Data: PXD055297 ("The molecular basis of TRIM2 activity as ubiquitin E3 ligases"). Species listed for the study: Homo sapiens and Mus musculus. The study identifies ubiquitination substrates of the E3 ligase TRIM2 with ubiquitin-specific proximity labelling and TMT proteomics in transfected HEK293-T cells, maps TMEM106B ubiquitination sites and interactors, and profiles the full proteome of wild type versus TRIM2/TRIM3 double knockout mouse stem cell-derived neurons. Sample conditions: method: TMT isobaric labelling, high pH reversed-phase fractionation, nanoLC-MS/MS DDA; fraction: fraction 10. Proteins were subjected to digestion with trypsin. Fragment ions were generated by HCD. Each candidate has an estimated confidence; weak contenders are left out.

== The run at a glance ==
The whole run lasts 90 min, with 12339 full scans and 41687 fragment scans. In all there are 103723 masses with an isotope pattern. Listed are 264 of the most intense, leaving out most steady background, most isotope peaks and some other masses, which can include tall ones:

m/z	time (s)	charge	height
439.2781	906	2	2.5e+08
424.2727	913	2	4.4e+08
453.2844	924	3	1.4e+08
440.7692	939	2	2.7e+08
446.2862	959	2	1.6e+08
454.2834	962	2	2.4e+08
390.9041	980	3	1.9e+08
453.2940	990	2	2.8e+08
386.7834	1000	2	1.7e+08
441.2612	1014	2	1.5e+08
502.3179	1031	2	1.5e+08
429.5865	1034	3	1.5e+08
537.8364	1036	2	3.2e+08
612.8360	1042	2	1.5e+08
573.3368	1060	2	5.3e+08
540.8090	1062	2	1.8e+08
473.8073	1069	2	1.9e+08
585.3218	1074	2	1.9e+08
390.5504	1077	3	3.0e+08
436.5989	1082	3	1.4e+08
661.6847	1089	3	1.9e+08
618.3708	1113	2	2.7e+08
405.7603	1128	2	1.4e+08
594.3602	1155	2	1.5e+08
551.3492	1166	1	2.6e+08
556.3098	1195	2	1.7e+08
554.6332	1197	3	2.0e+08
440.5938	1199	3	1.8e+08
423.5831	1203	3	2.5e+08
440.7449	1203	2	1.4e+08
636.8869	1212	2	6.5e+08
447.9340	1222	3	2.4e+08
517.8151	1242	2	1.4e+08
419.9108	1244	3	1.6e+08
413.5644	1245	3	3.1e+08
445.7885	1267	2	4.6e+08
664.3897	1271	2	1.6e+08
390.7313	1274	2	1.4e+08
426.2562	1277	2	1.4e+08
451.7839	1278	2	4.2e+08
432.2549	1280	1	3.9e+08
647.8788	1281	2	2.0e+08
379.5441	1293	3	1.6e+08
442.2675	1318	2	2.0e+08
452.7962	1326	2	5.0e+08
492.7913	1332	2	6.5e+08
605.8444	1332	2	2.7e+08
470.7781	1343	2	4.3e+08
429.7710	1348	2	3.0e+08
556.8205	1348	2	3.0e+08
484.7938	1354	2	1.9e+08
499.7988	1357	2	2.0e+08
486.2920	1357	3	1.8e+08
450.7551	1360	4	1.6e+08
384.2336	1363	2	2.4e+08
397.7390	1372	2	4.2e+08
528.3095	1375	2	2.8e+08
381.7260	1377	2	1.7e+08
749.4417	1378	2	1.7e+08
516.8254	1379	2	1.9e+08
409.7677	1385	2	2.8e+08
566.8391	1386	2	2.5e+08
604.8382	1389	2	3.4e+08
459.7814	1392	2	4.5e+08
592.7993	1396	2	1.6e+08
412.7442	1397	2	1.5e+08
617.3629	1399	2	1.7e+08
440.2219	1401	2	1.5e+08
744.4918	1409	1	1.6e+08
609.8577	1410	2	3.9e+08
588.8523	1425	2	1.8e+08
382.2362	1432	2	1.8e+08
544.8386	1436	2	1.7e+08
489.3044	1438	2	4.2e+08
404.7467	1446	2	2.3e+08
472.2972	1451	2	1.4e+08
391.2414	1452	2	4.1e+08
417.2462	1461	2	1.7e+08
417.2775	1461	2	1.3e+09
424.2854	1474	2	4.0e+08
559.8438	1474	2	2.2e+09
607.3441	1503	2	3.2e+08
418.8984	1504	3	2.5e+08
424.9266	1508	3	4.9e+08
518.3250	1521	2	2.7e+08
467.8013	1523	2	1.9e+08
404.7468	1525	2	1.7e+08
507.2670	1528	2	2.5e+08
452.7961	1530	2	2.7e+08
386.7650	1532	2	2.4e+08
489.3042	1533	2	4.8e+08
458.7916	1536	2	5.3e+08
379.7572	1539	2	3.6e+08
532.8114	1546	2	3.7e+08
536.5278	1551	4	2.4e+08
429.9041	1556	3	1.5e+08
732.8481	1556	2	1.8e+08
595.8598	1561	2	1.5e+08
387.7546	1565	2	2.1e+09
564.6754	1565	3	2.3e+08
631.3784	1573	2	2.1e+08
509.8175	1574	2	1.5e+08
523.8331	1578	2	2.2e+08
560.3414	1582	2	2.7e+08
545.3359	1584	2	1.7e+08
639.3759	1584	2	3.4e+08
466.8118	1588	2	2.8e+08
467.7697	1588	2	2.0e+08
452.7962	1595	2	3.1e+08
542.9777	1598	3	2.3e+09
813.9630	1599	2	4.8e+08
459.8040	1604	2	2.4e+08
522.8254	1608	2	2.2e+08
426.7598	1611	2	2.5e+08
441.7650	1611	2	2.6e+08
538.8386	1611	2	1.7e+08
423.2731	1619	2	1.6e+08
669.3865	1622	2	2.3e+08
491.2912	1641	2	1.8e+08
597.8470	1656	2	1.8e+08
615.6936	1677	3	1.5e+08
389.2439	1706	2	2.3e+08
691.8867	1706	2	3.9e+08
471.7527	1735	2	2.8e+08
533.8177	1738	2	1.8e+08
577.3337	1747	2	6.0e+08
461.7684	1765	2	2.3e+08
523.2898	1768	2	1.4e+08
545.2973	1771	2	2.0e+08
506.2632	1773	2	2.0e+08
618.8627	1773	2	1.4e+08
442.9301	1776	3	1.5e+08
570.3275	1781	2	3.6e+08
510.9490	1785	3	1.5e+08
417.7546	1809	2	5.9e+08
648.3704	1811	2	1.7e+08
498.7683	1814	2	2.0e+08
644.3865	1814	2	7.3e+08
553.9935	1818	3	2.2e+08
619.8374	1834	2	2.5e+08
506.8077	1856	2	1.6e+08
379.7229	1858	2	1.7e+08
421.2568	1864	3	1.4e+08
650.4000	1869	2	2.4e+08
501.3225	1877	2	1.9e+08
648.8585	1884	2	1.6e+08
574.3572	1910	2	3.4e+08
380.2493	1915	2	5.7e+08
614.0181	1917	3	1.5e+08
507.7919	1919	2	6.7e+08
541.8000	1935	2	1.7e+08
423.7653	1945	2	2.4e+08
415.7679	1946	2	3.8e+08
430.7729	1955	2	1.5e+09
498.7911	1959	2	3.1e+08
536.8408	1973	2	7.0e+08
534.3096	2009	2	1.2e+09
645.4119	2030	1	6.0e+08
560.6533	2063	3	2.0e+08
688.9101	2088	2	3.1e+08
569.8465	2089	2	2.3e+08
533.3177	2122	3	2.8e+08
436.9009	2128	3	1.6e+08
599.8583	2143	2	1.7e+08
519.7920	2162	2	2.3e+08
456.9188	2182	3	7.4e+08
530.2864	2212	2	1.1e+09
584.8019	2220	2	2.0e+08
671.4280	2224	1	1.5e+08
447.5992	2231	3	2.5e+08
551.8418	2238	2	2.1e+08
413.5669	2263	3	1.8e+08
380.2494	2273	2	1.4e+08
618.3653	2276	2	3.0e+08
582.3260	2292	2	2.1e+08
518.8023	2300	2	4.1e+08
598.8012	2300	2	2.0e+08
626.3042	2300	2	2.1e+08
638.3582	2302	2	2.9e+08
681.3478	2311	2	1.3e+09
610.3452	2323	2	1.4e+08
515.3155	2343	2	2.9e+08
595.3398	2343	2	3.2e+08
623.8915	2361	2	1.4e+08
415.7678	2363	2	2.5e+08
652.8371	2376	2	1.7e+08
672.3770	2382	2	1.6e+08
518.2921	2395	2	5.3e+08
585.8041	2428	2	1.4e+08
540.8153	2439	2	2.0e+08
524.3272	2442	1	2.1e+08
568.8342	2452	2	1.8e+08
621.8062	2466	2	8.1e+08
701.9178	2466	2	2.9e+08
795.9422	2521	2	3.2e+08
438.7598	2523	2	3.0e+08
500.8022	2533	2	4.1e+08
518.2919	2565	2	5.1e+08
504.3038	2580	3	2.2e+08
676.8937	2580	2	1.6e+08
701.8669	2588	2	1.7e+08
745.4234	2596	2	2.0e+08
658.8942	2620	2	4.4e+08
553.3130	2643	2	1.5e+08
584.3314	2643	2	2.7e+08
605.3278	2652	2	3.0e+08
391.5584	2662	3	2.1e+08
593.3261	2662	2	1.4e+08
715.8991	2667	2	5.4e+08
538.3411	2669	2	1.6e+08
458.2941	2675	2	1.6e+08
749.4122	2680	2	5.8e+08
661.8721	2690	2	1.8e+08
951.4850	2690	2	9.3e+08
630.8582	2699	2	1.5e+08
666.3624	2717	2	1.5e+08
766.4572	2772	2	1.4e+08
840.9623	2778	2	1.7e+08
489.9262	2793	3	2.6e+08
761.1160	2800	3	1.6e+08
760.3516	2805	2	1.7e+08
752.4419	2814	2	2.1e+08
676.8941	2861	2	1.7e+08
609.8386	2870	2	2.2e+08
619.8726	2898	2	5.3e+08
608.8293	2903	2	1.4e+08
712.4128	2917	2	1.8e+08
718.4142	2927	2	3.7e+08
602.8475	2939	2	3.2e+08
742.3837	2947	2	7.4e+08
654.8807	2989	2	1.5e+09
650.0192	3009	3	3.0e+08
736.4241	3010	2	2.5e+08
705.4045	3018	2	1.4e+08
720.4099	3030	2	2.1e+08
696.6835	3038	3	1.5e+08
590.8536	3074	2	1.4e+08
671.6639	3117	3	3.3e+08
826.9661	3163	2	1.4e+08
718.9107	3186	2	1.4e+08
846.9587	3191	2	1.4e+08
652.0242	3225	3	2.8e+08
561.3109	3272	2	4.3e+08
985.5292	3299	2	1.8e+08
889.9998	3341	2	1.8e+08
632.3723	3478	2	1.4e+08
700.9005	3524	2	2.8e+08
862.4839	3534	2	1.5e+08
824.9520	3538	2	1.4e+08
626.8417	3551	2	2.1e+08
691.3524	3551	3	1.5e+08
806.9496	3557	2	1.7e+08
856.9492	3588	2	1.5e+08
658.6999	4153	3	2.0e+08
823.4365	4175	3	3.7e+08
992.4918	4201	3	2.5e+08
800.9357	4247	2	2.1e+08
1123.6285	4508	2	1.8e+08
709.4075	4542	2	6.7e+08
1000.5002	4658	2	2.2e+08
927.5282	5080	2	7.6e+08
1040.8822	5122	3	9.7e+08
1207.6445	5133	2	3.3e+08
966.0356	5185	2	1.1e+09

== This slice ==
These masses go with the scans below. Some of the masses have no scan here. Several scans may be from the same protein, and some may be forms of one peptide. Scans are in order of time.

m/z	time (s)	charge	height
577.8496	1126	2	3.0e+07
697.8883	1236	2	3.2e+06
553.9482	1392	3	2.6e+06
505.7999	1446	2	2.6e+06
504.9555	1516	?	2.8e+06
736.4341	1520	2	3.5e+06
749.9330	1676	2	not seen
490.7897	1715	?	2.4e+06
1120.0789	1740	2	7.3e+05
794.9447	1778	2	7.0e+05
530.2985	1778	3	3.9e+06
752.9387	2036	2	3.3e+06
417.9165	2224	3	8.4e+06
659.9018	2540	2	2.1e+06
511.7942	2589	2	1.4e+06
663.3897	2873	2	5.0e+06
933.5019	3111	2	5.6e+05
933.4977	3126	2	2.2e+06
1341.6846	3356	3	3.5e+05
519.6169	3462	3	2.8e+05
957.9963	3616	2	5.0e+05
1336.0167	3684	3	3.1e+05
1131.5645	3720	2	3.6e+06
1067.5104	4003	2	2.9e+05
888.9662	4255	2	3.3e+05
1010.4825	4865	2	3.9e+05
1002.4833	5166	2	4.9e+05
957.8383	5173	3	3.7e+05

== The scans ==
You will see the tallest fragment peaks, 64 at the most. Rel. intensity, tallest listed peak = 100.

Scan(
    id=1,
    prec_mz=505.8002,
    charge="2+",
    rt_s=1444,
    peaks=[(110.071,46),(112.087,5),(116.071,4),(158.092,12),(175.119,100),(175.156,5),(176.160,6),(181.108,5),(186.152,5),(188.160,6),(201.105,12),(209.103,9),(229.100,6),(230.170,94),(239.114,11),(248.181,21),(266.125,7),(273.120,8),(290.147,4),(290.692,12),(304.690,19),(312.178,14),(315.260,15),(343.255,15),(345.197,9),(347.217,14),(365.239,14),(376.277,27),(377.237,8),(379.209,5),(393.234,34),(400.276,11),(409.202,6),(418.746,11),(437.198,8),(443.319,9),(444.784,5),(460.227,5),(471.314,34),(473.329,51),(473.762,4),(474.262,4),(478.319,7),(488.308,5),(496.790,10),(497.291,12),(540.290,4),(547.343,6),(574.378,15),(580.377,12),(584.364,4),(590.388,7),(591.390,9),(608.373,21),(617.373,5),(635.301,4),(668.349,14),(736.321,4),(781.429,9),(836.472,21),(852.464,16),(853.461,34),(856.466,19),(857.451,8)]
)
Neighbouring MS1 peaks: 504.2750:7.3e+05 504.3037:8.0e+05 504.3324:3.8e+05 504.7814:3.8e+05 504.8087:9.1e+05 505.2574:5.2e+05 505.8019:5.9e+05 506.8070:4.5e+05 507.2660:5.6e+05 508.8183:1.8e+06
What each peak is: 175.119 -> y1, 290.147 -> y2, 540.290 -> y4, 668.349 -> y6, 343.255 -> b1, 400.276 -> b2, 471.314 -> b3, 608.373 -> b4, 304.690 -> b4^2, 418.746 -> b6^2, 158.092 -> y1-NH3, 273.120 -> y2-NH3, 315.260 -> a1, 443.319 -> a3, 580.377 -> a4, 497.291 -> parent-NH3^2, 266.125 -> internal-GAH, 379.209 -> internal-GAHL, 110.071 -> imm. H, 112.087 -> imm. R-NH3, 230.170 -> tag ion
Proposed peptides:
* [TMT6plex]-LGAHLDR, probability 0.98
From: Cullin-associated NEDD8-dissociated protein 2 (Cand2, Q6ZQ73) (or a close relative)

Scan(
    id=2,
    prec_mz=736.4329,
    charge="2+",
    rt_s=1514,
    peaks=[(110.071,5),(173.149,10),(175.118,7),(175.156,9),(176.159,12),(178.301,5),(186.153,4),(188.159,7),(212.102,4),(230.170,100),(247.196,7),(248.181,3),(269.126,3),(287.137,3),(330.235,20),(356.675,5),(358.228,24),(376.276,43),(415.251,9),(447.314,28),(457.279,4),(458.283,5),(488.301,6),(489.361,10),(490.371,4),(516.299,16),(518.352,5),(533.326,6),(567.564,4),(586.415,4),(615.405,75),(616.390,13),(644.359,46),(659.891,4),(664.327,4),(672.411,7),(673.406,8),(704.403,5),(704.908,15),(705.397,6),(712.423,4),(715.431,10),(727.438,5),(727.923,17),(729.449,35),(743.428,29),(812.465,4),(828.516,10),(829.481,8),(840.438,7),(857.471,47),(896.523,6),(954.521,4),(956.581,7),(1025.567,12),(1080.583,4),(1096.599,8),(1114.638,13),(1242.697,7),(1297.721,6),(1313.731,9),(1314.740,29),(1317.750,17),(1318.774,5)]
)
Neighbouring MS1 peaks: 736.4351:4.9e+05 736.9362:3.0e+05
What each peak is: 376.276 -> y1, 447.314 -> y2, 518.352 -> y3, 615.405 -> y4, 729.449 -> y5, 828.516 -> y6, 956.581 -> y7, 1114.638 -> y9, 358.228 -> b1, 415.251 -> b2, 516.299 -> b3, 644.359 -> b4, 743.428 -> b5, 857.471 -> b6, 954.521 -> b7, 1025.567 -> b8, 1096.599 -> b9, 712.423 -> y5-NH3, 840.438 -> b6-NH3, 330.235 -> a1, 488.301 -> a3, 715.431 -> a5, 829.481 -> a6, 727.438 -> parent-H2O^2, 727.923 -> parent-NH3^2, 212.102 -> internal-NP, 269.126 -> internal-GTQ-H2O, 287.137 -> internal-GTQ, 230.170 -> tag ion
Proposed peptides:
* [TMT6plex]-QGTQVNPAAK[TMT6plex], probability 0.99
From: Ligand dependent nuclear receptor corepressor (Lcor, A0A571BF12)

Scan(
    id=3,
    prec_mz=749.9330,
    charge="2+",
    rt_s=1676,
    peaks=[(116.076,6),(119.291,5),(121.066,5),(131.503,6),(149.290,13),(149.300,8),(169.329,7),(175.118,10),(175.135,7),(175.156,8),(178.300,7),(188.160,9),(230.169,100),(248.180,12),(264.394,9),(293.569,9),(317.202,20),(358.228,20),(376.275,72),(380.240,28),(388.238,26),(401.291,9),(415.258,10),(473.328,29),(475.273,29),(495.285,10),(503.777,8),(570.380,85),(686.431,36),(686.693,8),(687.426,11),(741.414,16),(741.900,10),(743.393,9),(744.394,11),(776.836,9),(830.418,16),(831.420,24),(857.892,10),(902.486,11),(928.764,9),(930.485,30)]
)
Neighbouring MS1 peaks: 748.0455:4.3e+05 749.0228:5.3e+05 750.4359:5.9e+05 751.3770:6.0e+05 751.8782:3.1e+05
What each peak is: 376.275 -> y1, 473.328 -> y2, 570.380 -> y3, 317.202 -> b1, 388.238 -> b2, 475.273 -> b3, 743.393 -> b6, 830.418 -> b7, 741.414 -> parent-NH3^2, 230.169 -> tag ion
Proposed peptides:
* [TMT6plex]-SASPGNSVPPK[TMT6plex], probability 0.99
From: Mitochondrial inner membrane m-AAA protease component AFG3L1 (Afg3l1, Q920A7)

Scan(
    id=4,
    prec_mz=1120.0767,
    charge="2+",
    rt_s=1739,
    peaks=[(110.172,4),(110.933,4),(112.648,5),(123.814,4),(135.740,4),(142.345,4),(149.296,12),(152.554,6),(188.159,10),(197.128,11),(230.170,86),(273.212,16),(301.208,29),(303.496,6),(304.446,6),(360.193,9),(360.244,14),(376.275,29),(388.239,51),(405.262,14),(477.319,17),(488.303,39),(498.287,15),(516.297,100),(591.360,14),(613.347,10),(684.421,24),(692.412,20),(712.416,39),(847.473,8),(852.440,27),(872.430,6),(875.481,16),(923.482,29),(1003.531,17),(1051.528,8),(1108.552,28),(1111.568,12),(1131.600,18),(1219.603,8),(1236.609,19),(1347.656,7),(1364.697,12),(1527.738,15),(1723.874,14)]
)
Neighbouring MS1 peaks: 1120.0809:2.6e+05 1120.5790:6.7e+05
What each peak is: 376.275 -> y1, 477.319 -> y2, 591.360 -> y3, 692.412 -> y4, 852.440 -> y5, 923.482 -> y6, 1051.528 -> y7, 1108.552 -> y8, 1236.609 -> y9, 1364.697 -> y10, 1527.738 -> y11, 1723.874 -> y13, 301.208 -> b1, 388.239 -> b2, 516.297 -> b3, 613.347 -> b4, 712.416 -> b5, 875.481 -> b6, 1003.531 -> b7, 1131.600 -> b8, 1219.603 -> y9-NH3, 1347.656 -> y10-NH3, 498.287 -> b3-H2O, 273.212 -> a1, 360.244 -> a2, 488.303 -> a3, 684.421 -> a5, 1111.568 -> parent-NH3^2, 197.128 -> internal-PV, 360.193 -> internal-PVY, 230.170 -> tag ion
Proposed peptides:
* [TMT6plex]-ASQPVYQQGQAC[Carbamidomethyl]TNTK[TMT6plex], probability 0.99
From: [F-actin]-monooxygenase MICAL1 (Mical1, Q8VDP3)

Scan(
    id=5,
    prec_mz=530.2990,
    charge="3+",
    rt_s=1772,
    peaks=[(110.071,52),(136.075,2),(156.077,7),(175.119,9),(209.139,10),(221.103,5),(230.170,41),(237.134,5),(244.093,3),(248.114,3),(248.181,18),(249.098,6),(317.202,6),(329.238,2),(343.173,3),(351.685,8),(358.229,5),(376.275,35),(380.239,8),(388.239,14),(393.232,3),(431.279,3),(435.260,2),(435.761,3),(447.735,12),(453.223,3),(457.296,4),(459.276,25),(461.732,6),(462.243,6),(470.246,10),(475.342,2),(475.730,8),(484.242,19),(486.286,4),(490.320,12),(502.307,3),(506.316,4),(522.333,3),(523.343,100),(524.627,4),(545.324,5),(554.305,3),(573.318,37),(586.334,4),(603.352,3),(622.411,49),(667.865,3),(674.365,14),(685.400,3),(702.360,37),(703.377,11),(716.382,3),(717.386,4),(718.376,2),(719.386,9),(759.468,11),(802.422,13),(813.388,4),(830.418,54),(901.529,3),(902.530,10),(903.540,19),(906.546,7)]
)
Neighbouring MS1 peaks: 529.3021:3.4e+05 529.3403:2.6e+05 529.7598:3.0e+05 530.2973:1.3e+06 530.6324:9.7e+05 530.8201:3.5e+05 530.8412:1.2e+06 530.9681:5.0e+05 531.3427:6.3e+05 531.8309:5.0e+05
What each peak is: 376.275 -> y1, 523.343 -> y2, 622.411 -> y3, 759.468 -> y4, 380.239 -> y4^2, 317.202 -> b1, 388.239 -> b2, 459.276 -> b3, 573.318 -> b4, 702.360 -> b5, 830.418 -> b6, 484.242 -> b7^2, 506.316 -> y2-NH3, 813.388 -> b6-NH3, 475.730 -> b7-NH3^2, 431.279 -> a3, 545.324 -> a4, 674.365 -> a5, 802.422 -> a6, 524.627 -> parent-NH3^3, 209.139 -> internal-HV-CO, 237.134 -> internal-HV, 244.093 -> internal-NE, 110.071 -> imm. H, 230.170 -> tag ion
Proposed peptides:
* [TMT6plex]-SAANEQHVFK[TMT6plex], probability 0.99
From: Pre-mRNA-splicing factor ATP-dependent RNA helicase PRP16 (Dhx38, Q80X98)

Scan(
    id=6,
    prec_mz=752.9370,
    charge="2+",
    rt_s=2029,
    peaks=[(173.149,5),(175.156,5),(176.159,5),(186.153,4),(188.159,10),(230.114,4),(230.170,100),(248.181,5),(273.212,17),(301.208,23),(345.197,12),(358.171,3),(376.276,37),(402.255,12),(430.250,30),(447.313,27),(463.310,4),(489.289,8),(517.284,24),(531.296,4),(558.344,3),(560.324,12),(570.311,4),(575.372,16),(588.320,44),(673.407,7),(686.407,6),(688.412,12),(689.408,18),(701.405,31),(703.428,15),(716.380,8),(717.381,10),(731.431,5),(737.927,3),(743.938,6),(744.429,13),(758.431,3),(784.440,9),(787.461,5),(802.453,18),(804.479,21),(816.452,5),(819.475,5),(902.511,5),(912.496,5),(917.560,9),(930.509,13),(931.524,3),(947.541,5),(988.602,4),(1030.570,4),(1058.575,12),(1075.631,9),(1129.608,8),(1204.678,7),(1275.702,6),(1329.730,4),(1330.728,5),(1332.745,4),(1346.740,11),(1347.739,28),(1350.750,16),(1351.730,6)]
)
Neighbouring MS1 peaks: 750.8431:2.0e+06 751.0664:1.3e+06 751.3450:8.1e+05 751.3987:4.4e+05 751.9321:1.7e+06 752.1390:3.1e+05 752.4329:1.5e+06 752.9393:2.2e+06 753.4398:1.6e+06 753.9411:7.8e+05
What each peak is: 376.276 -> y1, 447.313 -> y2, 575.372 -> y3, 703.428 -> y4, 804.479 -> y5, 917.560 -> y6, 988.602 -> y7, 1075.631 -> y8, 1204.678 -> y9, 301.208 -> b1, 430.250 -> b2, 517.284 -> b3, 588.320 -> b4, 701.405 -> b5, 802.453 -> b6, 930.509 -> b7, 1058.575 -> b8, 1129.608 -> b9, 558.344 -> y3-NH3, 686.407 -> y4-NH3, 570.311 -> b4-H2O, 784.440 -> b6-H2O, 912.496 -> b7-H2O, 273.212 -> a1, 402.255 -> a2, 489.289 -> a3, 560.324 -> a4, 673.407 -> a5, 902.511 -> a7, 1030.570 -> a8, 743.938 -> parent-H2O^2, 744.429 -> parent-NH3^2, 230.114 -> internal-TQ, 358.171 -> internal-TQQ, 230.170 -> tag ion
Proposed peptides:
* [TMT6plex]-AESALTQQAK[TMT6plex], probability 0.99
From: Kinesin-like protein KIF2C (Kif2c, Q922S8)

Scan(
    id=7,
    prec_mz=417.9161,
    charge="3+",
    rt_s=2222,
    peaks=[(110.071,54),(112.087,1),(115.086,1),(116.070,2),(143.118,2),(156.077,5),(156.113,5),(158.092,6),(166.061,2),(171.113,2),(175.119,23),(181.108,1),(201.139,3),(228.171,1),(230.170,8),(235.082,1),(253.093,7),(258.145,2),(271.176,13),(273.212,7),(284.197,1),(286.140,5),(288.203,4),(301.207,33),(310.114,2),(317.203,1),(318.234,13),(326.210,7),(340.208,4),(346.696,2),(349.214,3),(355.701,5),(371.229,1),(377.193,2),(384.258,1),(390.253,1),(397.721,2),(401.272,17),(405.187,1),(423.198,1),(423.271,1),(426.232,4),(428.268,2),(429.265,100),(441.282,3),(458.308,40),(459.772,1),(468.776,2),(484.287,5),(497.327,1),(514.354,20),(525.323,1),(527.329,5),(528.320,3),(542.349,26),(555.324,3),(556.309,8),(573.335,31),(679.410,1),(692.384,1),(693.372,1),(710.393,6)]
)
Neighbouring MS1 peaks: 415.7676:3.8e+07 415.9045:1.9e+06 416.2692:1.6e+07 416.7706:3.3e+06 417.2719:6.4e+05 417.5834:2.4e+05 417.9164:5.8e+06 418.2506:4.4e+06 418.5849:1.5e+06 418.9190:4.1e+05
What each peak is: 175.119 -> y1, 288.203 -> y2, 458.308 -> y4, 573.335 -> y5, 710.393 -> y6, 355.701 -> y6^2, 301.207 -> b1, 429.265 -> b2, 542.349 -> b3, 679.410 -> b4, 340.208 -> b4^2, 397.721 -> b5^2, 426.232 -> b6^2, 158.092 -> y1-NH3, 271.176 -> y2-NH3, 384.258 -> y3-NH3, 441.282 -> y4-NH3, 556.309 -> y5-NH3, 693.372 -> y6-NH3, 525.323 -> b3-NH3, 273.212 -> a1, 401.272 -> a2, 514.354 -> a3, 143.118 -> internal-GI-CO, 171.113 -> internal-GI, 253.093 -> internal-HN[Deamidated], 284.197 -> internal-GIL, 286.140 -> internal-N[Deamidated]GI, 310.114 -> internal-HN[Deamidated]G, 423.198 -> internal-IHN[Deamidated]G, 110.071 -> imm. H, 112.087 -> imm. R-NH3, 230.170 -> tag ion
Proposed peptides:
* [TMT6plex]-AQIHN[Deamidated]GILR, probability 0.99
From: Basement membrane-specific heparan sulfate proteoglycan core protein (Hspg2, Q05793)

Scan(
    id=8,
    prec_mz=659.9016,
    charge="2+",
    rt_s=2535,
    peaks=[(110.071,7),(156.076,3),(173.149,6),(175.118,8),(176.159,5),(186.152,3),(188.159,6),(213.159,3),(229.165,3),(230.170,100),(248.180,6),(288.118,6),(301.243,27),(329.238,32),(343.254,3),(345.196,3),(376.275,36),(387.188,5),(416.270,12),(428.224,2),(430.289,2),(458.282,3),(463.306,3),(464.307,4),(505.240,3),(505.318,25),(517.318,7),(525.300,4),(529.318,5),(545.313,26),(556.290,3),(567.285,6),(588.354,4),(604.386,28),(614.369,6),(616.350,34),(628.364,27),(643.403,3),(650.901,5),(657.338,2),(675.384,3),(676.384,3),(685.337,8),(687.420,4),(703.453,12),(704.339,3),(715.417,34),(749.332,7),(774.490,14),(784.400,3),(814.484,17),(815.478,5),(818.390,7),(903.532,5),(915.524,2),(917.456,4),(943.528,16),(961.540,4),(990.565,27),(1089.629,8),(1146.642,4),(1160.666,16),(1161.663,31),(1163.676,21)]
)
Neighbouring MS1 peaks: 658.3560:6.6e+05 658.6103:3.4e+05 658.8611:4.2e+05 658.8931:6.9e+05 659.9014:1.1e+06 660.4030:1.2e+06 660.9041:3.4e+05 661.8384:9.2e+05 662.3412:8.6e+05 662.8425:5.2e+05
What each peak is: 376.275 -> y1, 505.318 -> y2, 604.386 -> y3, 703.453 -> y4, 774.490 -> y5, 903.532 -> y6, 990.565 -> y7, 329.238 -> b1, 416.270 -> b2, 545.313 -> b3, 616.350 -> b4, 715.417 -> b5, 814.484 -> b6, 943.528 -> b7, 301.243 -> a1, 517.318 -> a3, 588.354 -> a4, 687.420 -> a5, 650.901 -> parent-H2O^2, 288.118 -> internal-SEA, 387.188 -> internal-SEAV, 230.170 -> tag ion
Proposed peptides:
* [TMT6plex]-VSEAVVEK[TMT6plex], probability 0.99
From: Basement membrane-specific heparan sulfate proteoglycan core protein (Hspg2, Q05793)

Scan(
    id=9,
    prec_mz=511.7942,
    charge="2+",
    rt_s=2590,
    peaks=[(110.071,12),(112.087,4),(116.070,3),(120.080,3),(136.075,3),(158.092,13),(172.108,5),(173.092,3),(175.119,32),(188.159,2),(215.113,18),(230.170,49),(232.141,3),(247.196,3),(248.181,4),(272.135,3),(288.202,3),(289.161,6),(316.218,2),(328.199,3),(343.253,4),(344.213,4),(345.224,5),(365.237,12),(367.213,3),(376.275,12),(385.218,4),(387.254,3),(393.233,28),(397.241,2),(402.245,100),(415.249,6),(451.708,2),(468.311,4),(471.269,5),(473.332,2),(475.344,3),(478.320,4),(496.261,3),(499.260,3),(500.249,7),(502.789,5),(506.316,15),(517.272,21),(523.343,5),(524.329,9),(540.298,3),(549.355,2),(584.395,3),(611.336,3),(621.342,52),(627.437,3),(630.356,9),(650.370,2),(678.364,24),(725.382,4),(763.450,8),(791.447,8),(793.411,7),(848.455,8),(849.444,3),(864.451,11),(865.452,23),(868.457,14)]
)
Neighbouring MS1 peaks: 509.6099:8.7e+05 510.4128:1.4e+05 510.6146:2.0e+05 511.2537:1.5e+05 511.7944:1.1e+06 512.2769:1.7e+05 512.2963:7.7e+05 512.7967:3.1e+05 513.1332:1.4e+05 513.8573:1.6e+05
What each peak is: 175.119 -> y1, 232.141 -> y2, 345.224 -> y3, 402.245 -> y4, 517.272 -> y5, 630.356 -> y6, 393.233 -> b1, 506.316 -> b2, 621.342 -> b3, 678.364 -> b4, 791.447 -> b5, 158.092 -> y1-NH3, 215.113 -> y2-NH3, 328.199 -> y3-NH3, 385.218 -> y4-NH3, 500.249 -> y5-NH3, 365.237 -> a1, 478.320 -> a2, 650.370 -> a4, 763.450 -> a5, 502.789 -> parent-H2O^2, 112.087 -> imm. R-NH3, 136.075 -> imm. Y, 230.170 -> tag ion
Proposed peptides:
* [TMT6plex]-YLN[Deamidated]GLGR, probability 0.99
From: E3 SUMO-protein ligase PIAS4 (Pias4, Q9JM05)

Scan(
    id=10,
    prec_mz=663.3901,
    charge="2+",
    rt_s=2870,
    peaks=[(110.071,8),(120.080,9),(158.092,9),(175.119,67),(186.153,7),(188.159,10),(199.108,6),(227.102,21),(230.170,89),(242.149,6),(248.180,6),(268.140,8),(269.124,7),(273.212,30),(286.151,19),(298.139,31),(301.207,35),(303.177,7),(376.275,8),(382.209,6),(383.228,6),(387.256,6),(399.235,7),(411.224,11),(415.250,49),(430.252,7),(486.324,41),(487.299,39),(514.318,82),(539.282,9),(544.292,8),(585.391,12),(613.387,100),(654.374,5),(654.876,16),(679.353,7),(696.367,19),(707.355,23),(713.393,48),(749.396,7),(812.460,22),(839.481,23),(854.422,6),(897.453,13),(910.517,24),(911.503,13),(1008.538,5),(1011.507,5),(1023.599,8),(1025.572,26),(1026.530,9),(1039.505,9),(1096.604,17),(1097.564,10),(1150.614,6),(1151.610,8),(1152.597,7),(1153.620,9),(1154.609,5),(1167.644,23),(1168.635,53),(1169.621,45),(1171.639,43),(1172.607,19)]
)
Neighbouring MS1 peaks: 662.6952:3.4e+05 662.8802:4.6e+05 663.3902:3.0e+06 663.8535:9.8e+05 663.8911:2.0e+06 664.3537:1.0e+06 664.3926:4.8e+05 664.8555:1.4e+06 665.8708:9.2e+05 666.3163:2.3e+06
What each peak is: 175.119 -> y1, 303.177 -> y2, 487.299 -> y4, 713.393 -> y6, 812.460 -> y7, 1025.572 -> y9, 301.207 -> b1, 415.250 -> b2, 514.318 -> b3, 613.387 -> b4, 839.481 -> b6, 910.517 -> b7, 1023.599 -> b8, 158.092 -> y1-NH3, 286.151 -> y2-NH3, 399.235 -> y3-NH3, 696.367 -> y6-NH3, 1008.538 -> y9-NH3, 273.212 -> a1, 387.256 -> a2, 486.324 -> a3, 585.391 -> a4, 654.876 -> parent-NH3^2, 199.108 -> internal-PE-CO, 227.102 -> internal-PE, 242.149 -> internal-LQ, 298.139 -> internal-PEA, 411.224 -> internal-PEAL, 539.282 -> internal-PEALQ, 230.170 -> tag ion
Proposed peptides:
* [TMT6plex]-ANVVPEALQR, probability 0.99
From: [F-actin]-monooxygenase MICAL1 (Mical1, Q8VDP3)
Probably mixed in: [TMT6plex]-AEGGYFGQIR (2+, m/z 663.85): 430.252 -> b2, 544.292 -> b4, 707.355 -> b5, 854.422 -> b6, 897.453 -> y8, 1039.505 -> b8

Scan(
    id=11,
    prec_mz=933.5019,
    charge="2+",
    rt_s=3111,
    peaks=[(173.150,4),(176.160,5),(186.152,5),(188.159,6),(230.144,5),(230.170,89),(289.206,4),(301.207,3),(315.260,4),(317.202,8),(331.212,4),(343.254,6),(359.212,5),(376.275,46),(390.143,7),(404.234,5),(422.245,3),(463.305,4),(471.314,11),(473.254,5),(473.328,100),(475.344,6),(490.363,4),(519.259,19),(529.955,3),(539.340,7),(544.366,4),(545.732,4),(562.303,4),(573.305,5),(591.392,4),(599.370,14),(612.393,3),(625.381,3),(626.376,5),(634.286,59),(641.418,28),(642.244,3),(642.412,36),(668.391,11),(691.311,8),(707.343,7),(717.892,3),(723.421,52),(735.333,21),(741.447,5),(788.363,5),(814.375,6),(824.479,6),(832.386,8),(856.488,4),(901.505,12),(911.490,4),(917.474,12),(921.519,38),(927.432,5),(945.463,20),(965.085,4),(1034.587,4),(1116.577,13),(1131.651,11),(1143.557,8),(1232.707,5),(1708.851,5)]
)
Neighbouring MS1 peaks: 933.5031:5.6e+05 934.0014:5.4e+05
What each peak is: 376.275 -> y1, 539.340 -> y2, 626.376 -> y3, 723.421 -> y4, 824.479 -> y5, 921.519 -> y6, 1131.651 -> y8, 1232.707 -> y9, 317.202 -> b1, 404.234 -> b2, 519.259 -> b3, 634.286 -> b4, 735.333 -> b5, 832.386 -> b6, 945.463 -> b7, 1143.557 -> b9, 814.375 -> b6-H2O, 289.206 -> a1, 707.343 -> a5, 917.474 -> a7, 230.170 -> tag ion
Proposed peptides:
* [TMT6plex]-SSDDTPLPTPSYK[TMT6plex], probability 0.99
From: Pre-mRNA-splicing factor ATP-dependent RNA helicase PRP16 (Dhx38, Q80X98)

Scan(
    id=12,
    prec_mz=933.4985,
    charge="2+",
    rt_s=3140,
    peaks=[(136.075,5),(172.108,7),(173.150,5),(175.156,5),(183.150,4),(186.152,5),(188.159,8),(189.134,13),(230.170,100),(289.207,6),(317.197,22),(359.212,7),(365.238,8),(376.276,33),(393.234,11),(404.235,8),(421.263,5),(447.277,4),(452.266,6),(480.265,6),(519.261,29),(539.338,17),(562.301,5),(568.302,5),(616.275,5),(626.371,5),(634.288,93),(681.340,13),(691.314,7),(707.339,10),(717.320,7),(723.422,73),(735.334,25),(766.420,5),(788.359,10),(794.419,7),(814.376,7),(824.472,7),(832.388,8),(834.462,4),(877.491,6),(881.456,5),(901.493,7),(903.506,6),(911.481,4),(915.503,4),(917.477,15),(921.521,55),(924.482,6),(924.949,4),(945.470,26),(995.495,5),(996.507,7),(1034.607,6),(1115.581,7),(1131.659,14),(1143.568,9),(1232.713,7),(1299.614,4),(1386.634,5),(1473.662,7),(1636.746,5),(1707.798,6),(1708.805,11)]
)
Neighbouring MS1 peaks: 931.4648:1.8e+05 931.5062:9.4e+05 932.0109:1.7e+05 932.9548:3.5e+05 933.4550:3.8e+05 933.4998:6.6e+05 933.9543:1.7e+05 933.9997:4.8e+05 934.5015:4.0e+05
The same precursor as scan 11 and at about the same time. Shared peaks include that scan's y1, y2, y3, y4, y5, y6, y8 and y9.
What each peak is: 376.276 -> y1, 539.338 -> y2, 626.371 -> y3, 723.422 -> y4, 824.472 -> y5, 921.521 -> y6, 1034.607 -> y7, 1131.659 -> y8, 1232.713 -> y9, 404.235 -> b2, 519.261 -> b3, 634.288 -> b4, 735.334 -> b5, 832.388 -> b6, 945.470 -> b7, 1143.568 -> b9, 903.506 -> y6-H2O, 616.275 -> b4-H2O, 717.320 -> b5-H2O, 814.376 -> b6-H2O, 289.207 -> a1, 707.339 -> a5, 917.477 -> a7, 1115.581 -> a9, 136.075 -> imm. Y, 230.170 -> tag ion
Proposed peptides:
* [TMT6plex]-SSDDTPLPTPSYK[TMT6plex], probability 0.99
From: Pre-mRNA-splicing factor ATP-dependent RNA helicase PRP16 (Dhx38, Q80X98)

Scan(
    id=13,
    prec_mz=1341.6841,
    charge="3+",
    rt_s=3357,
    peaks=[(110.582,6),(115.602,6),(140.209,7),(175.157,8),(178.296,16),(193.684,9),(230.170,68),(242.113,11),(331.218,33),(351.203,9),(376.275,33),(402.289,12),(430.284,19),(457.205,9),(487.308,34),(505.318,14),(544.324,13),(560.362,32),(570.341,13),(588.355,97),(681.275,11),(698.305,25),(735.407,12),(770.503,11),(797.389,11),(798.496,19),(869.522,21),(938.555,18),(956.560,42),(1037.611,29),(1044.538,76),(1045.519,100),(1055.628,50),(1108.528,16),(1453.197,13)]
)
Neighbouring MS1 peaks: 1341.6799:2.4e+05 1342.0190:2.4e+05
What each peak is: 376.275 -> y1, 505.318 -> y2, 735.407 -> y4, 1108.528 -> y7, 331.218 -> b1, 430.284 -> b2, 487.308 -> b3, 588.355 -> b4, 798.496 -> b6, 869.522 -> b7, 956.560 -> b8, 1055.628 -> b9, 1044.538 -> y7-CH4SO, 570.341 -> b4-H2O, 938.555 -> b8-H2O, 1037.611 -> b9-H2O, 402.289 -> a2, 560.362 -> a4, 242.113 -> internal-PGS, 457.205 -> internal-PGSTN, 230.170 -> tag ion
Proposed peptides:
* [TMT6plex]-TVGTPIASVPGSTNTGTVPGSEK[TMT6plex]DSDPM[Oxidation]ETEEK[TMT6plex] via the M+1 peak, probability 0.80
From: 26S proteasome non-ATPase regulatory subunit 1 (Psmd1, Q3TXS7), if the peptide is right

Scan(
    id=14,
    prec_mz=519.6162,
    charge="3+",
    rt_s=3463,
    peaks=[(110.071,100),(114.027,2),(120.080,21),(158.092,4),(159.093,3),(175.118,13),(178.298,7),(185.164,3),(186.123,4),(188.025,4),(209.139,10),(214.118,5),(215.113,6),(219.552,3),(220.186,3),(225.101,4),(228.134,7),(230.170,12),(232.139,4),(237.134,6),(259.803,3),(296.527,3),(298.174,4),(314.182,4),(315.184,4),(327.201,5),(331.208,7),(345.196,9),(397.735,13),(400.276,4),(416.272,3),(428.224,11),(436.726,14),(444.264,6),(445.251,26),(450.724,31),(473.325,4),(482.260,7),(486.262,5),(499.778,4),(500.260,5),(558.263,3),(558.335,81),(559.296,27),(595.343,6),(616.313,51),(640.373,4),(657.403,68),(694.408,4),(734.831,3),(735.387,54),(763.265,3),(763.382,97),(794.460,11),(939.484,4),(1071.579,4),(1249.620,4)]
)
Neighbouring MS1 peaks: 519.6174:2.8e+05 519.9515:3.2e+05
What each peak is: 175.118 -> y1, 232.139 -> y2, 331.208 -> y3, 445.251 -> y4, 558.335 -> y5, 657.403 -> y6, 794.460 -> y7, 397.735 -> y7^2, 499.778 -> y9^2, 345.196 -> b1, 444.264 -> b2, 559.296 -> b3, 616.313 -> b4, 763.382 -> b5, 450.724 -> b6^2, 500.260 -> b7^2, 158.092 -> y1-NH3, 215.113 -> y2-NH3, 314.182 -> y3-NH3, 428.224 -> y4-NH3, 640.373 -> y6-NH3, 416.272 -> a2, 735.387 -> a5, 186.123 -> internal-NV-CO, 209.139 -> internal-HV-CO, 214.118 -> internal-NV, 228.134 -> internal-IN, 237.134 -> internal-HV, 327.201 -> internal-VIN, 110.071 -> imm. H, 120.080 -> imm. F, 230.170 -> tag ion
Proposed peptides:
* [TMT6plex]-DVDGFHVINVGR, probability 0.99
From: Bifunctional methylenetetrahydrofolate dehydrogenase/cyclohydrolase, mitochondrial (Mthfd2, P18155)

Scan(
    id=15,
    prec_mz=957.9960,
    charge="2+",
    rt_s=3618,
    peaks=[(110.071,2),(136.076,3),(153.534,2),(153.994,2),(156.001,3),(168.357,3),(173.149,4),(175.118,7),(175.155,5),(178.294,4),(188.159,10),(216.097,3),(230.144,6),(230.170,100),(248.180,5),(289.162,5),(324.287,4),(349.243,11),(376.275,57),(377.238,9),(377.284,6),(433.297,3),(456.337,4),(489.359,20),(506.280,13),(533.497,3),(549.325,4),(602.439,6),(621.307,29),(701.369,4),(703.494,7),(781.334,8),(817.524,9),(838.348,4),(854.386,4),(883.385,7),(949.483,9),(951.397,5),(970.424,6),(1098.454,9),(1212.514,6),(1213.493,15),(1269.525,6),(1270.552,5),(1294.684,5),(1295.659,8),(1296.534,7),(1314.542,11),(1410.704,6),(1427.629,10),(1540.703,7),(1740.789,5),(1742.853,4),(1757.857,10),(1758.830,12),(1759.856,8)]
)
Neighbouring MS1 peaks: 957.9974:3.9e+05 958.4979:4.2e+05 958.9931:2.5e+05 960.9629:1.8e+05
What each peak is: 376.275 -> y1, 489.359 -> y2, 602.439 -> y3, 703.494 -> y4, 817.524 -> y5, 1294.684 -> y9, 377.238 -> b1, 506.280 -> b2, 621.307 -> b3, 781.334 -> b4, 1098.454 -> b7, 1212.514 -> b8, 951.397 -> b6-H2O, 1296.534 -> b9-NH3, 349.243 -> a1, 949.483 -> parent-NH3^2, 230.170 -> tag ion
Proposed peptides:
* [TMT6plex]-FEDC[Carbamidomethyl]TSENTLIK[TMT6plex], probability 0.99
From: Pre-mRNA-splicing factor ATP-dependent RNA helicase PRP16 (Dhx38, Q80X98)

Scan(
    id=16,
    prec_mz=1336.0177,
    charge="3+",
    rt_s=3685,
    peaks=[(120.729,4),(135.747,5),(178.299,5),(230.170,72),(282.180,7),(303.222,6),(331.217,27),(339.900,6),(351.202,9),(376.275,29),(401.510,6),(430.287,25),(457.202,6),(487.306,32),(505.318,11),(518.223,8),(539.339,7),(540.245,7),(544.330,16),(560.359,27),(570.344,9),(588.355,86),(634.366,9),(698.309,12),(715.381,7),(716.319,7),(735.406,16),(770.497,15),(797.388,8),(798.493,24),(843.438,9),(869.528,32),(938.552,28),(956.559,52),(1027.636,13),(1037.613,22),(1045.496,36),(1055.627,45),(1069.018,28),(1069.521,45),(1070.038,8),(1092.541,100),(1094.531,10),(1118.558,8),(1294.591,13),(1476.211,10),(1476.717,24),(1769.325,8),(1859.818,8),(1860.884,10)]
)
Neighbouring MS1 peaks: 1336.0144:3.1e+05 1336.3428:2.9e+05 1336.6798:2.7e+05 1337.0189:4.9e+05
What each peak is: 376.275 -> y1, 505.318 -> y2, 634.366 -> y3, 735.406 -> y4, 1092.541 -> y7, 1294.591 -> y9, 1069.018 -> y15^2, 1118.558 -> y16^2, 1476.211 -> y24^2, 331.217 -> b1, 430.287 -> b2, 487.306 -> b3, 588.355 -> b4, 798.493 -> b6, 869.528 -> b7, 956.559 -> b8, 1055.627 -> b9, 570.344 -> b4-H2O, 938.552 -> b8-H2O, 1037.613 -> b9-H2O, 303.222 -> a1, 560.359 -> a4, 770.497 -> a6, 1027.636 -> a9, 282.180 -> internal-PIA, 457.202 -> internal-PGSTN, 843.438 -> internal-PGSEK[TMT6plex]D, 230.170 -> tag ion, 1069.521 -> y15^2 iso1, 1476.717 -> y24^2 iso1
Proposed peptides:
* [TMT6plex]-TVGTPIASVPGSTNTGTVPGSEK[TMT6plex]DSDPMETEEK[TMT6plex], probability 0.99
From: 26S proteasome non-ATPase regulatory subunit 1 (Psmd1, Q3TXS7)

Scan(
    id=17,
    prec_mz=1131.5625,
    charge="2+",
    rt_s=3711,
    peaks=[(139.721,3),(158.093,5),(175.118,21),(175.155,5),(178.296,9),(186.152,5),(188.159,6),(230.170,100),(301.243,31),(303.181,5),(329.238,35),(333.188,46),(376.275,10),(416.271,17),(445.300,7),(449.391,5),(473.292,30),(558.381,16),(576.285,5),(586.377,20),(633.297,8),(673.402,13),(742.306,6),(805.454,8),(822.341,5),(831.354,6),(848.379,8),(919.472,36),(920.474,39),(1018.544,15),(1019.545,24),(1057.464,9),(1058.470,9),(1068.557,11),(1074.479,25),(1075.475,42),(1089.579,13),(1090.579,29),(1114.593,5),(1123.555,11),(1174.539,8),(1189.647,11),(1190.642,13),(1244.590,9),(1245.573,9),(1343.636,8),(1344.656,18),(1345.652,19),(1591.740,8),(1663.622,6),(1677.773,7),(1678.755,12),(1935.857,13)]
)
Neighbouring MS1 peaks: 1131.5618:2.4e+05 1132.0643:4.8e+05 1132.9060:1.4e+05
What each peak is: 175.118 -> y1, 333.188 -> y3, 633.297 -> y6, 848.379 -> y8, 1074.479 -> y10, 1244.590 -> y12, 1343.636 -> y13, 329.238 -> b1, 416.271 -> b2, 473.292 -> b3, 586.377 -> b4, 673.402 -> b5, 919.472 -> b7, 1018.544 -> b8, 1089.579 -> b9, 158.093 -> y1-NH3, 831.354 -> y8-NH3, 1057.464 -> y10-NH3, 301.243 -> a1, 445.300 -> a3, 558.381 -> a4, 230.170 -> tag ion, 920.474 -> b7 iso1, 1058.470 -> y10-NH3 iso1
Proposed peptides:
* [TMT6plex]-VSGISMDVAVPENTGQDSAR, probability 0.99
From: a variant or close relative of Basement membrane-specific heparan sulfate proteoglycan core protein (Hspg2, Q05793)

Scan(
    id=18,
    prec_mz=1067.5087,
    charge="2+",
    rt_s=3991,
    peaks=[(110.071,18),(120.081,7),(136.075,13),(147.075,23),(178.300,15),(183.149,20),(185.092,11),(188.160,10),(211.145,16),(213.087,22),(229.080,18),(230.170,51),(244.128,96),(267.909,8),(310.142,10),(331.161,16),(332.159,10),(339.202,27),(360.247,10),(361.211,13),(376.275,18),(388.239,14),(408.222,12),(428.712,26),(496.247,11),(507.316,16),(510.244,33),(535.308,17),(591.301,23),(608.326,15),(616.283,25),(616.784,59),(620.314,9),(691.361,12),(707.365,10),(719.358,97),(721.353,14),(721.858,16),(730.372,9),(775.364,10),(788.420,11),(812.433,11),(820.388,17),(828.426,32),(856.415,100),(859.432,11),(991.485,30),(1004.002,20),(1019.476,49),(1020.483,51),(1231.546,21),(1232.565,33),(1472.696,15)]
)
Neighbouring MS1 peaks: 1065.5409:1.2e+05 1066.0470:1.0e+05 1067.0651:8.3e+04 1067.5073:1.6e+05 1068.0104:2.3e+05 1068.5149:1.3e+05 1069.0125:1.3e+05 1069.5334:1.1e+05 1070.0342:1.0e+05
What each peak is: -
Proposed peptides: no confident match

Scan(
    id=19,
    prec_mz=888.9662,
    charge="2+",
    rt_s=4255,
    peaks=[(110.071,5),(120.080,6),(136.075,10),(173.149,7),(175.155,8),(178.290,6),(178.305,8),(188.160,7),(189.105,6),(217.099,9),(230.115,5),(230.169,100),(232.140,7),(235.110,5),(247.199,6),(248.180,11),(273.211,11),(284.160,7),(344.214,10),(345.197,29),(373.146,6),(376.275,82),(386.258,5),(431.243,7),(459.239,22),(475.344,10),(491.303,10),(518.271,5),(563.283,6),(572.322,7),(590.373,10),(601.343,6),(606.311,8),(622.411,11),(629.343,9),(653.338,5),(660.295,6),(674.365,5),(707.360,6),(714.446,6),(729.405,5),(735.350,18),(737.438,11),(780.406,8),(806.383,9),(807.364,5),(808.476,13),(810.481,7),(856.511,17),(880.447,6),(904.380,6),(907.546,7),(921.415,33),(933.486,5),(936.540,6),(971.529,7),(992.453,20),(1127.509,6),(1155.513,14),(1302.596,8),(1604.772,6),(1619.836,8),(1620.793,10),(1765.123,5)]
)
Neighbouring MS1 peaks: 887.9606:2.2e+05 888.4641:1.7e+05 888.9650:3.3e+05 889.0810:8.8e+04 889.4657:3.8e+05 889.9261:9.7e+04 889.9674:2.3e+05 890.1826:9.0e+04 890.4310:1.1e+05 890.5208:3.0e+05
What each peak is: 376.275 -> y1, 475.344 -> y2, 622.411 -> y3, 856.511 -> y5, 971.529 -> y6, 345.197 -> b1, 459.239 -> b2, 606.311 -> b3, 735.350 -> b4, 806.383 -> b5, 921.415 -> b6, 992.453 -> b7, 1155.513 -> b8, 904.380 -> b6-NH3, 431.243 -> a2, 707.360 -> a4, 880.447 -> parent-NH3^2, 120.080 -> imm. F, 136.075 -> imm. Y, 230.169 -> tag ion
Proposed peptides:
* [TMT6plex]-N[Deamidated]NFEADAYFVK[TMT6plex], probability 0.85
* [TMT6plex]-NN[Deamidated]FEADAYFVK[TMT6plex], probability 0.15
From: T-cell immunomodulatory protein (Itfg1, Q99KW9)

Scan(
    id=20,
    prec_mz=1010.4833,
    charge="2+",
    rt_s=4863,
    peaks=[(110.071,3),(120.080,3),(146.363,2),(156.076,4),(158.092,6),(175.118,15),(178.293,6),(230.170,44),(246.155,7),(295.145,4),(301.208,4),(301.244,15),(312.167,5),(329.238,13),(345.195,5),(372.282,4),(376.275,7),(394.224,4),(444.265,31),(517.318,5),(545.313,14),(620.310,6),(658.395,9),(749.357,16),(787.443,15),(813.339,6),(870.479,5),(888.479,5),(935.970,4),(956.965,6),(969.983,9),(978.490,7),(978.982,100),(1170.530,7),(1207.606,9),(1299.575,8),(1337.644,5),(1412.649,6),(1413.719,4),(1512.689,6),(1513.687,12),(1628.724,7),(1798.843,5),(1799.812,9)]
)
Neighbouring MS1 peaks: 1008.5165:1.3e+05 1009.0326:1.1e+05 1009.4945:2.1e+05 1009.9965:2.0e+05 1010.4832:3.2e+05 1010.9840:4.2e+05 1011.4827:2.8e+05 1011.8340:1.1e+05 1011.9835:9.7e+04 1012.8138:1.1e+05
What each peak is: 175.118 -> y1, 246.155 -> y2, 329.238 -> b1, 444.265 -> b2, 545.313 -> b3, 658.395 -> b4, 787.443 -> b5, 888.479 -> b6, 1207.606 -> b9, 158.092 -> y1-NH3, 620.310 -> y6-CH4SO, 749.357 -> y7-CH4SO, 1512.689 -> y14-CH4SO, 870.479 -> b6-H2O, 301.244 -> a1, 517.318 -> a3, 120.080 -> imm. F, 230.170 -> tag ion
Proposed peptides:
* [TMT6plex]-VDTLETFGDEFSGM[Oxidation]AR, probability 0.99
From: Semaphorin-6A (Sema6a, O35464)

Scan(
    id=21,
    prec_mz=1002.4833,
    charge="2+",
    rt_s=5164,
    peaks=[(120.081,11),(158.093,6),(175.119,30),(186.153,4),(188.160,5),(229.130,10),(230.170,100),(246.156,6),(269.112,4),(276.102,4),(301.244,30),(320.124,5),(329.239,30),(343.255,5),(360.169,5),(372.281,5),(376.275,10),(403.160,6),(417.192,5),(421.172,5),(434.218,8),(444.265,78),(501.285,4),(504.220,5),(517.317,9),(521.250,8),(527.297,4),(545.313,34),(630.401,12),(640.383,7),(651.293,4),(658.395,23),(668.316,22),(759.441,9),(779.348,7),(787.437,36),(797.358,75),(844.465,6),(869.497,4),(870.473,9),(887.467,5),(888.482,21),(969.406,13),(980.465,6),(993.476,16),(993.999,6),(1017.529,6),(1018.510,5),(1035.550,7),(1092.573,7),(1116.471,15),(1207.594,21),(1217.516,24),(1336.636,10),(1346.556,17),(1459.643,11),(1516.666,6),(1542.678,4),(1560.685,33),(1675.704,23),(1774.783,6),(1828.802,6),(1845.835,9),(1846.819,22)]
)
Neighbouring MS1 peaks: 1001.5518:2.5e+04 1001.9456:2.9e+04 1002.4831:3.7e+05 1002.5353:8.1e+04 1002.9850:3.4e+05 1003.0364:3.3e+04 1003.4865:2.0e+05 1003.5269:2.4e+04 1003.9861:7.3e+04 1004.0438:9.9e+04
Compared with scan 20, the neutral mass is about 16.00 Da lighter. Recurring here: that scan's b2, b3, b4, b5, b6, b9, y1 and y2.
What each peak is: 175.119 -> y1, 246.156 -> y2, 434.218 -> y4, 521.250 -> y5, 668.316 -> y6, 797.358 -> y7, 969.406 -> y9, 1116.471 -> y10, 1217.516 -> y11, 1346.556 -> y12, 1459.643 -> y13, 1560.685 -> y14, 1675.704 -> y15, 329.239 -> b1, 444.265 -> b2, 545.313 -> b3, 658.395 -> b4, 787.437 -> b5, 888.482 -> b6, 1035.550 -> b7, 1092.573 -> b8, 1207.594 -> b9, 1336.636 -> b10, 158.093 -> y1-NH3, 229.130 -> y2-NH3, 360.169 -> y3-NH3, 417.192 -> y4-NH3, 504.220 -> y5-NH3, 651.293 -> y6-NH3, 779.348 -> y7-H2O, 1542.678 -> y14-H2O, 527.297 -> b3-H2O, 640.383 -> b4-H2O, 870.473 -> b6-H2O, 1017.529 -> b7-H2O, 301.244 -> a1, 517.317 -> a3, 630.401 -> a4, 759.441 -> a5, 993.476 -> parent-H2O^2, 276.102 -> internal-SGM, 320.124 -> internal-FGD, 421.172 -> internal-TFGD, 120.081 -> imm. F, 230.170 -> tag ion
Proposed peptides:
* [TMT6plex]-VDTLETFGDEFSGMAR, probability 0.99
From: Semaphorin-6A (Sema6a, O35464)

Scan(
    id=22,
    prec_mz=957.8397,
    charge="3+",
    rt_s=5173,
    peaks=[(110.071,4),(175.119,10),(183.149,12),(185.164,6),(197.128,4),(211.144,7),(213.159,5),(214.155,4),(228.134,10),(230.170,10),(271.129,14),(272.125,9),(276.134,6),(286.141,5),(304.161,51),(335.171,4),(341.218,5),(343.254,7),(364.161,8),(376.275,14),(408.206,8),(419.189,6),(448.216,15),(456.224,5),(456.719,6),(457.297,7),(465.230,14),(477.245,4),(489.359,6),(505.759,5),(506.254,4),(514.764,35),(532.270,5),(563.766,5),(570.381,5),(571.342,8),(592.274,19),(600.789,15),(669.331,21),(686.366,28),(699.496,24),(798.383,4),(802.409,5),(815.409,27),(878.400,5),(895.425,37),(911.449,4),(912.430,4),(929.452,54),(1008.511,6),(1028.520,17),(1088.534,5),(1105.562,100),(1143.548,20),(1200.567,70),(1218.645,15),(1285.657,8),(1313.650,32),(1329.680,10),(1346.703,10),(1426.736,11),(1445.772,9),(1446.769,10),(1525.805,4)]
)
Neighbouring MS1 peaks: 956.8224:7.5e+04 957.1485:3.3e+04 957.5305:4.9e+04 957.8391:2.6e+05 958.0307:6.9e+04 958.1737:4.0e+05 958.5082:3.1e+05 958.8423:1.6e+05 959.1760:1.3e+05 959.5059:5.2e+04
What each peak is: 175.119 -> y1, 304.161 -> y2, 419.189 -> y3, 532.270 -> y4, 669.331 -> y5, 335.171 -> y5^2, 895.425 -> y7, 448.216 -> y7^2, 1008.511 -> y8, 1105.562 -> y9, 1218.645 -> y10, 1346.703 -> y11, 1445.772 -> y12, 343.254 -> b1, 457.297 -> b2, 571.342 -> b3, 686.366 -> b4, 815.409 -> b5, 929.452 -> b6, 1028.520 -> b7, 1143.548 -> b8, 1200.567 -> b9, 1313.650 -> b10, 1426.736 -> b11, 1525.805 -> b12, 878.400 -> y7-NH3, 1088.534 -> y9-NH3, 1329.680 -> y11-NH3, 911.449 -> b6-H2O, 912.430 -> b6-NH3, 1285.657 -> a10, 183.149 -> internal-LP-CO, 185.164 -> internal-LV-CO, 211.144 -> internal-LP, 213.159 -> internal-LV, 228.134 -> internal-VQ, 272.125 -> internal-VDG, 286.141 -> internal-DGL, 341.218 -> internal-LVQ, 364.161 -> internal-PEH, 477.245 -> internal-LPEH, 592.274 -> internal-PEHID, 110.071 -> imm. H, 230.170 -> tag ion, 1446.769 -> y12 iso1
Proposed peptides:
* [TMT6plex]-LNNDENVDGLLVQLPLPEHIDER, probability 0.99
From: Bifunctional methylenetetrahydrofolate dehydrogenase/cyclohydrolase, mitochondrial (Mthfd2, P18155)

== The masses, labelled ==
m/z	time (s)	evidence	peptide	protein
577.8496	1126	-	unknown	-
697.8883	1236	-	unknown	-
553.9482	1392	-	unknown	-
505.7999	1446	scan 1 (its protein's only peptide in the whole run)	[TMT6plex]-LGAHLDR	Cand2 (or a close relative) (rests on one peptide)
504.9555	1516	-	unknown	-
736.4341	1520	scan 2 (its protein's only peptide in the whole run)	[TMT6plex]-QGTQVNPAAK[TMT6plex]	Lcor (rests on one peptide)
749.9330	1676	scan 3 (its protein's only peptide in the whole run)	[TMT6plex]-SASPGNSVPPK[TMT6plex]	Afg3l1 (rests on one peptide)
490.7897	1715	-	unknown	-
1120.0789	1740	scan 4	[TMT6plex]-ASQPVYQQGQAC[Carbamidomethyl]TNTK[TMT6plex]	Mical1
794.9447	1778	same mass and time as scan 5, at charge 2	[TMT6plex]-SAANEQHVFK[TMT6plex]	Dhx38
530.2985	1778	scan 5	[TMT6plex]-SAANEQHVFK[TMT6plex]	Dhx38
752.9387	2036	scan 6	[TMT6plex]-AESALTQQAK[TMT6plex]	Kif2c
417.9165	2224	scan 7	[TMT6plex]-AQIHN[Deamidated]GILR	Hspg2
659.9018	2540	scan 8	[TMT6plex]-VSEAVVEK[TMT6plex]	Hspg2
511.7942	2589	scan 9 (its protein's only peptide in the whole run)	[TMT6plex]-YLN[Deamidated]GLGR	Pias4 (rests on one peptide)
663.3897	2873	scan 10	[TMT6plex]-ANVVPEALQR	Mical1
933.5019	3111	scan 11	[TMT6plex]-SSDDTPLPTPSYK[TMT6plex]	Dhx38
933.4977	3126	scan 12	[TMT6plex]-SSDDTPLPTPSYK[TMT6plex]	Dhx38
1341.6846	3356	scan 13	[TMT6plex]-TVGTPIASVPGSTNTGTVPGSEK[TMT6plex]DSDPM[Oxidation]ETEEK[TMT6plex] via the M+1 peak (uncertain)	Psmd1, if the peptide is right
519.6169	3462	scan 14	[TMT6plex]-DVDGFHVINVGR	Mthfd2
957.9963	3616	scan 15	[TMT6plex]-FEDC[Carbamidomethyl]TSENTLIK[TMT6plex]	Dhx38
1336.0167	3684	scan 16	[TMT6plex]-TVGTPIASVPGSTNTGTVPGSEK[TMT6plex]DSDPMETEEK[TMT6plex]	Psmd1
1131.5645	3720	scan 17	[TMT6plex]-VSGISMDVAVPENTGQDSAR	a variant or close relative of Hspg2
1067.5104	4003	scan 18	unknown	-
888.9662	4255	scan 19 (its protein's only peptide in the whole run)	[TMT6plex]-N[Deamidated]NFEADAYFVK[TMT6plex] (site uncertain)	Itfg1 (rests on one peptide)
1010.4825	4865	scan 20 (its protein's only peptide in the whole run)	[TMT6plex]-VDTLETFGDEFSGM[Oxidation]AR	Sema6a (rests on one peptide)
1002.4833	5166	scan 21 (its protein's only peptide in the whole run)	[TMT6plex]-VDTLETFGDEFSGMAR	Sema6a (rests on one peptide)
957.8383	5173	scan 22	[TMT6plex]-LNNDENVDGLLVQLPLPEHIDER	Mthfd2

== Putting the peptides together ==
- Scans 4 and 10: 2 peptides of [F-actin]-monooxygenase MICAL1 (Mical1, Q8VDP3). These scans cover residues 71-86 and 323-332 of its 1048 residues.
- Scans 5, 11, 12 and 15: 3 peptides of Pre-mRNA-splicing factor ATP-dependent RNA helicase PRP16 (Dhx38, Q80X98). These scans cover residues 31-40, 262-274 and 616-627 of its 1228 residues.
- Scans 7, 8 and 17: 3 peptides of Basement membrane-specific heparan sulfate proteoglycan core protein (Hspg2, Q05793) or of its close relatives.
- Scans 14 and 22: 2 peptides of Bifunctional methylenetetrahydrofolate dehydrogenase/cyclohydrolase, mitochondrial (Mthfd2, P18155). These scans cover residues 120-142 and 153-164 of its 350 residues.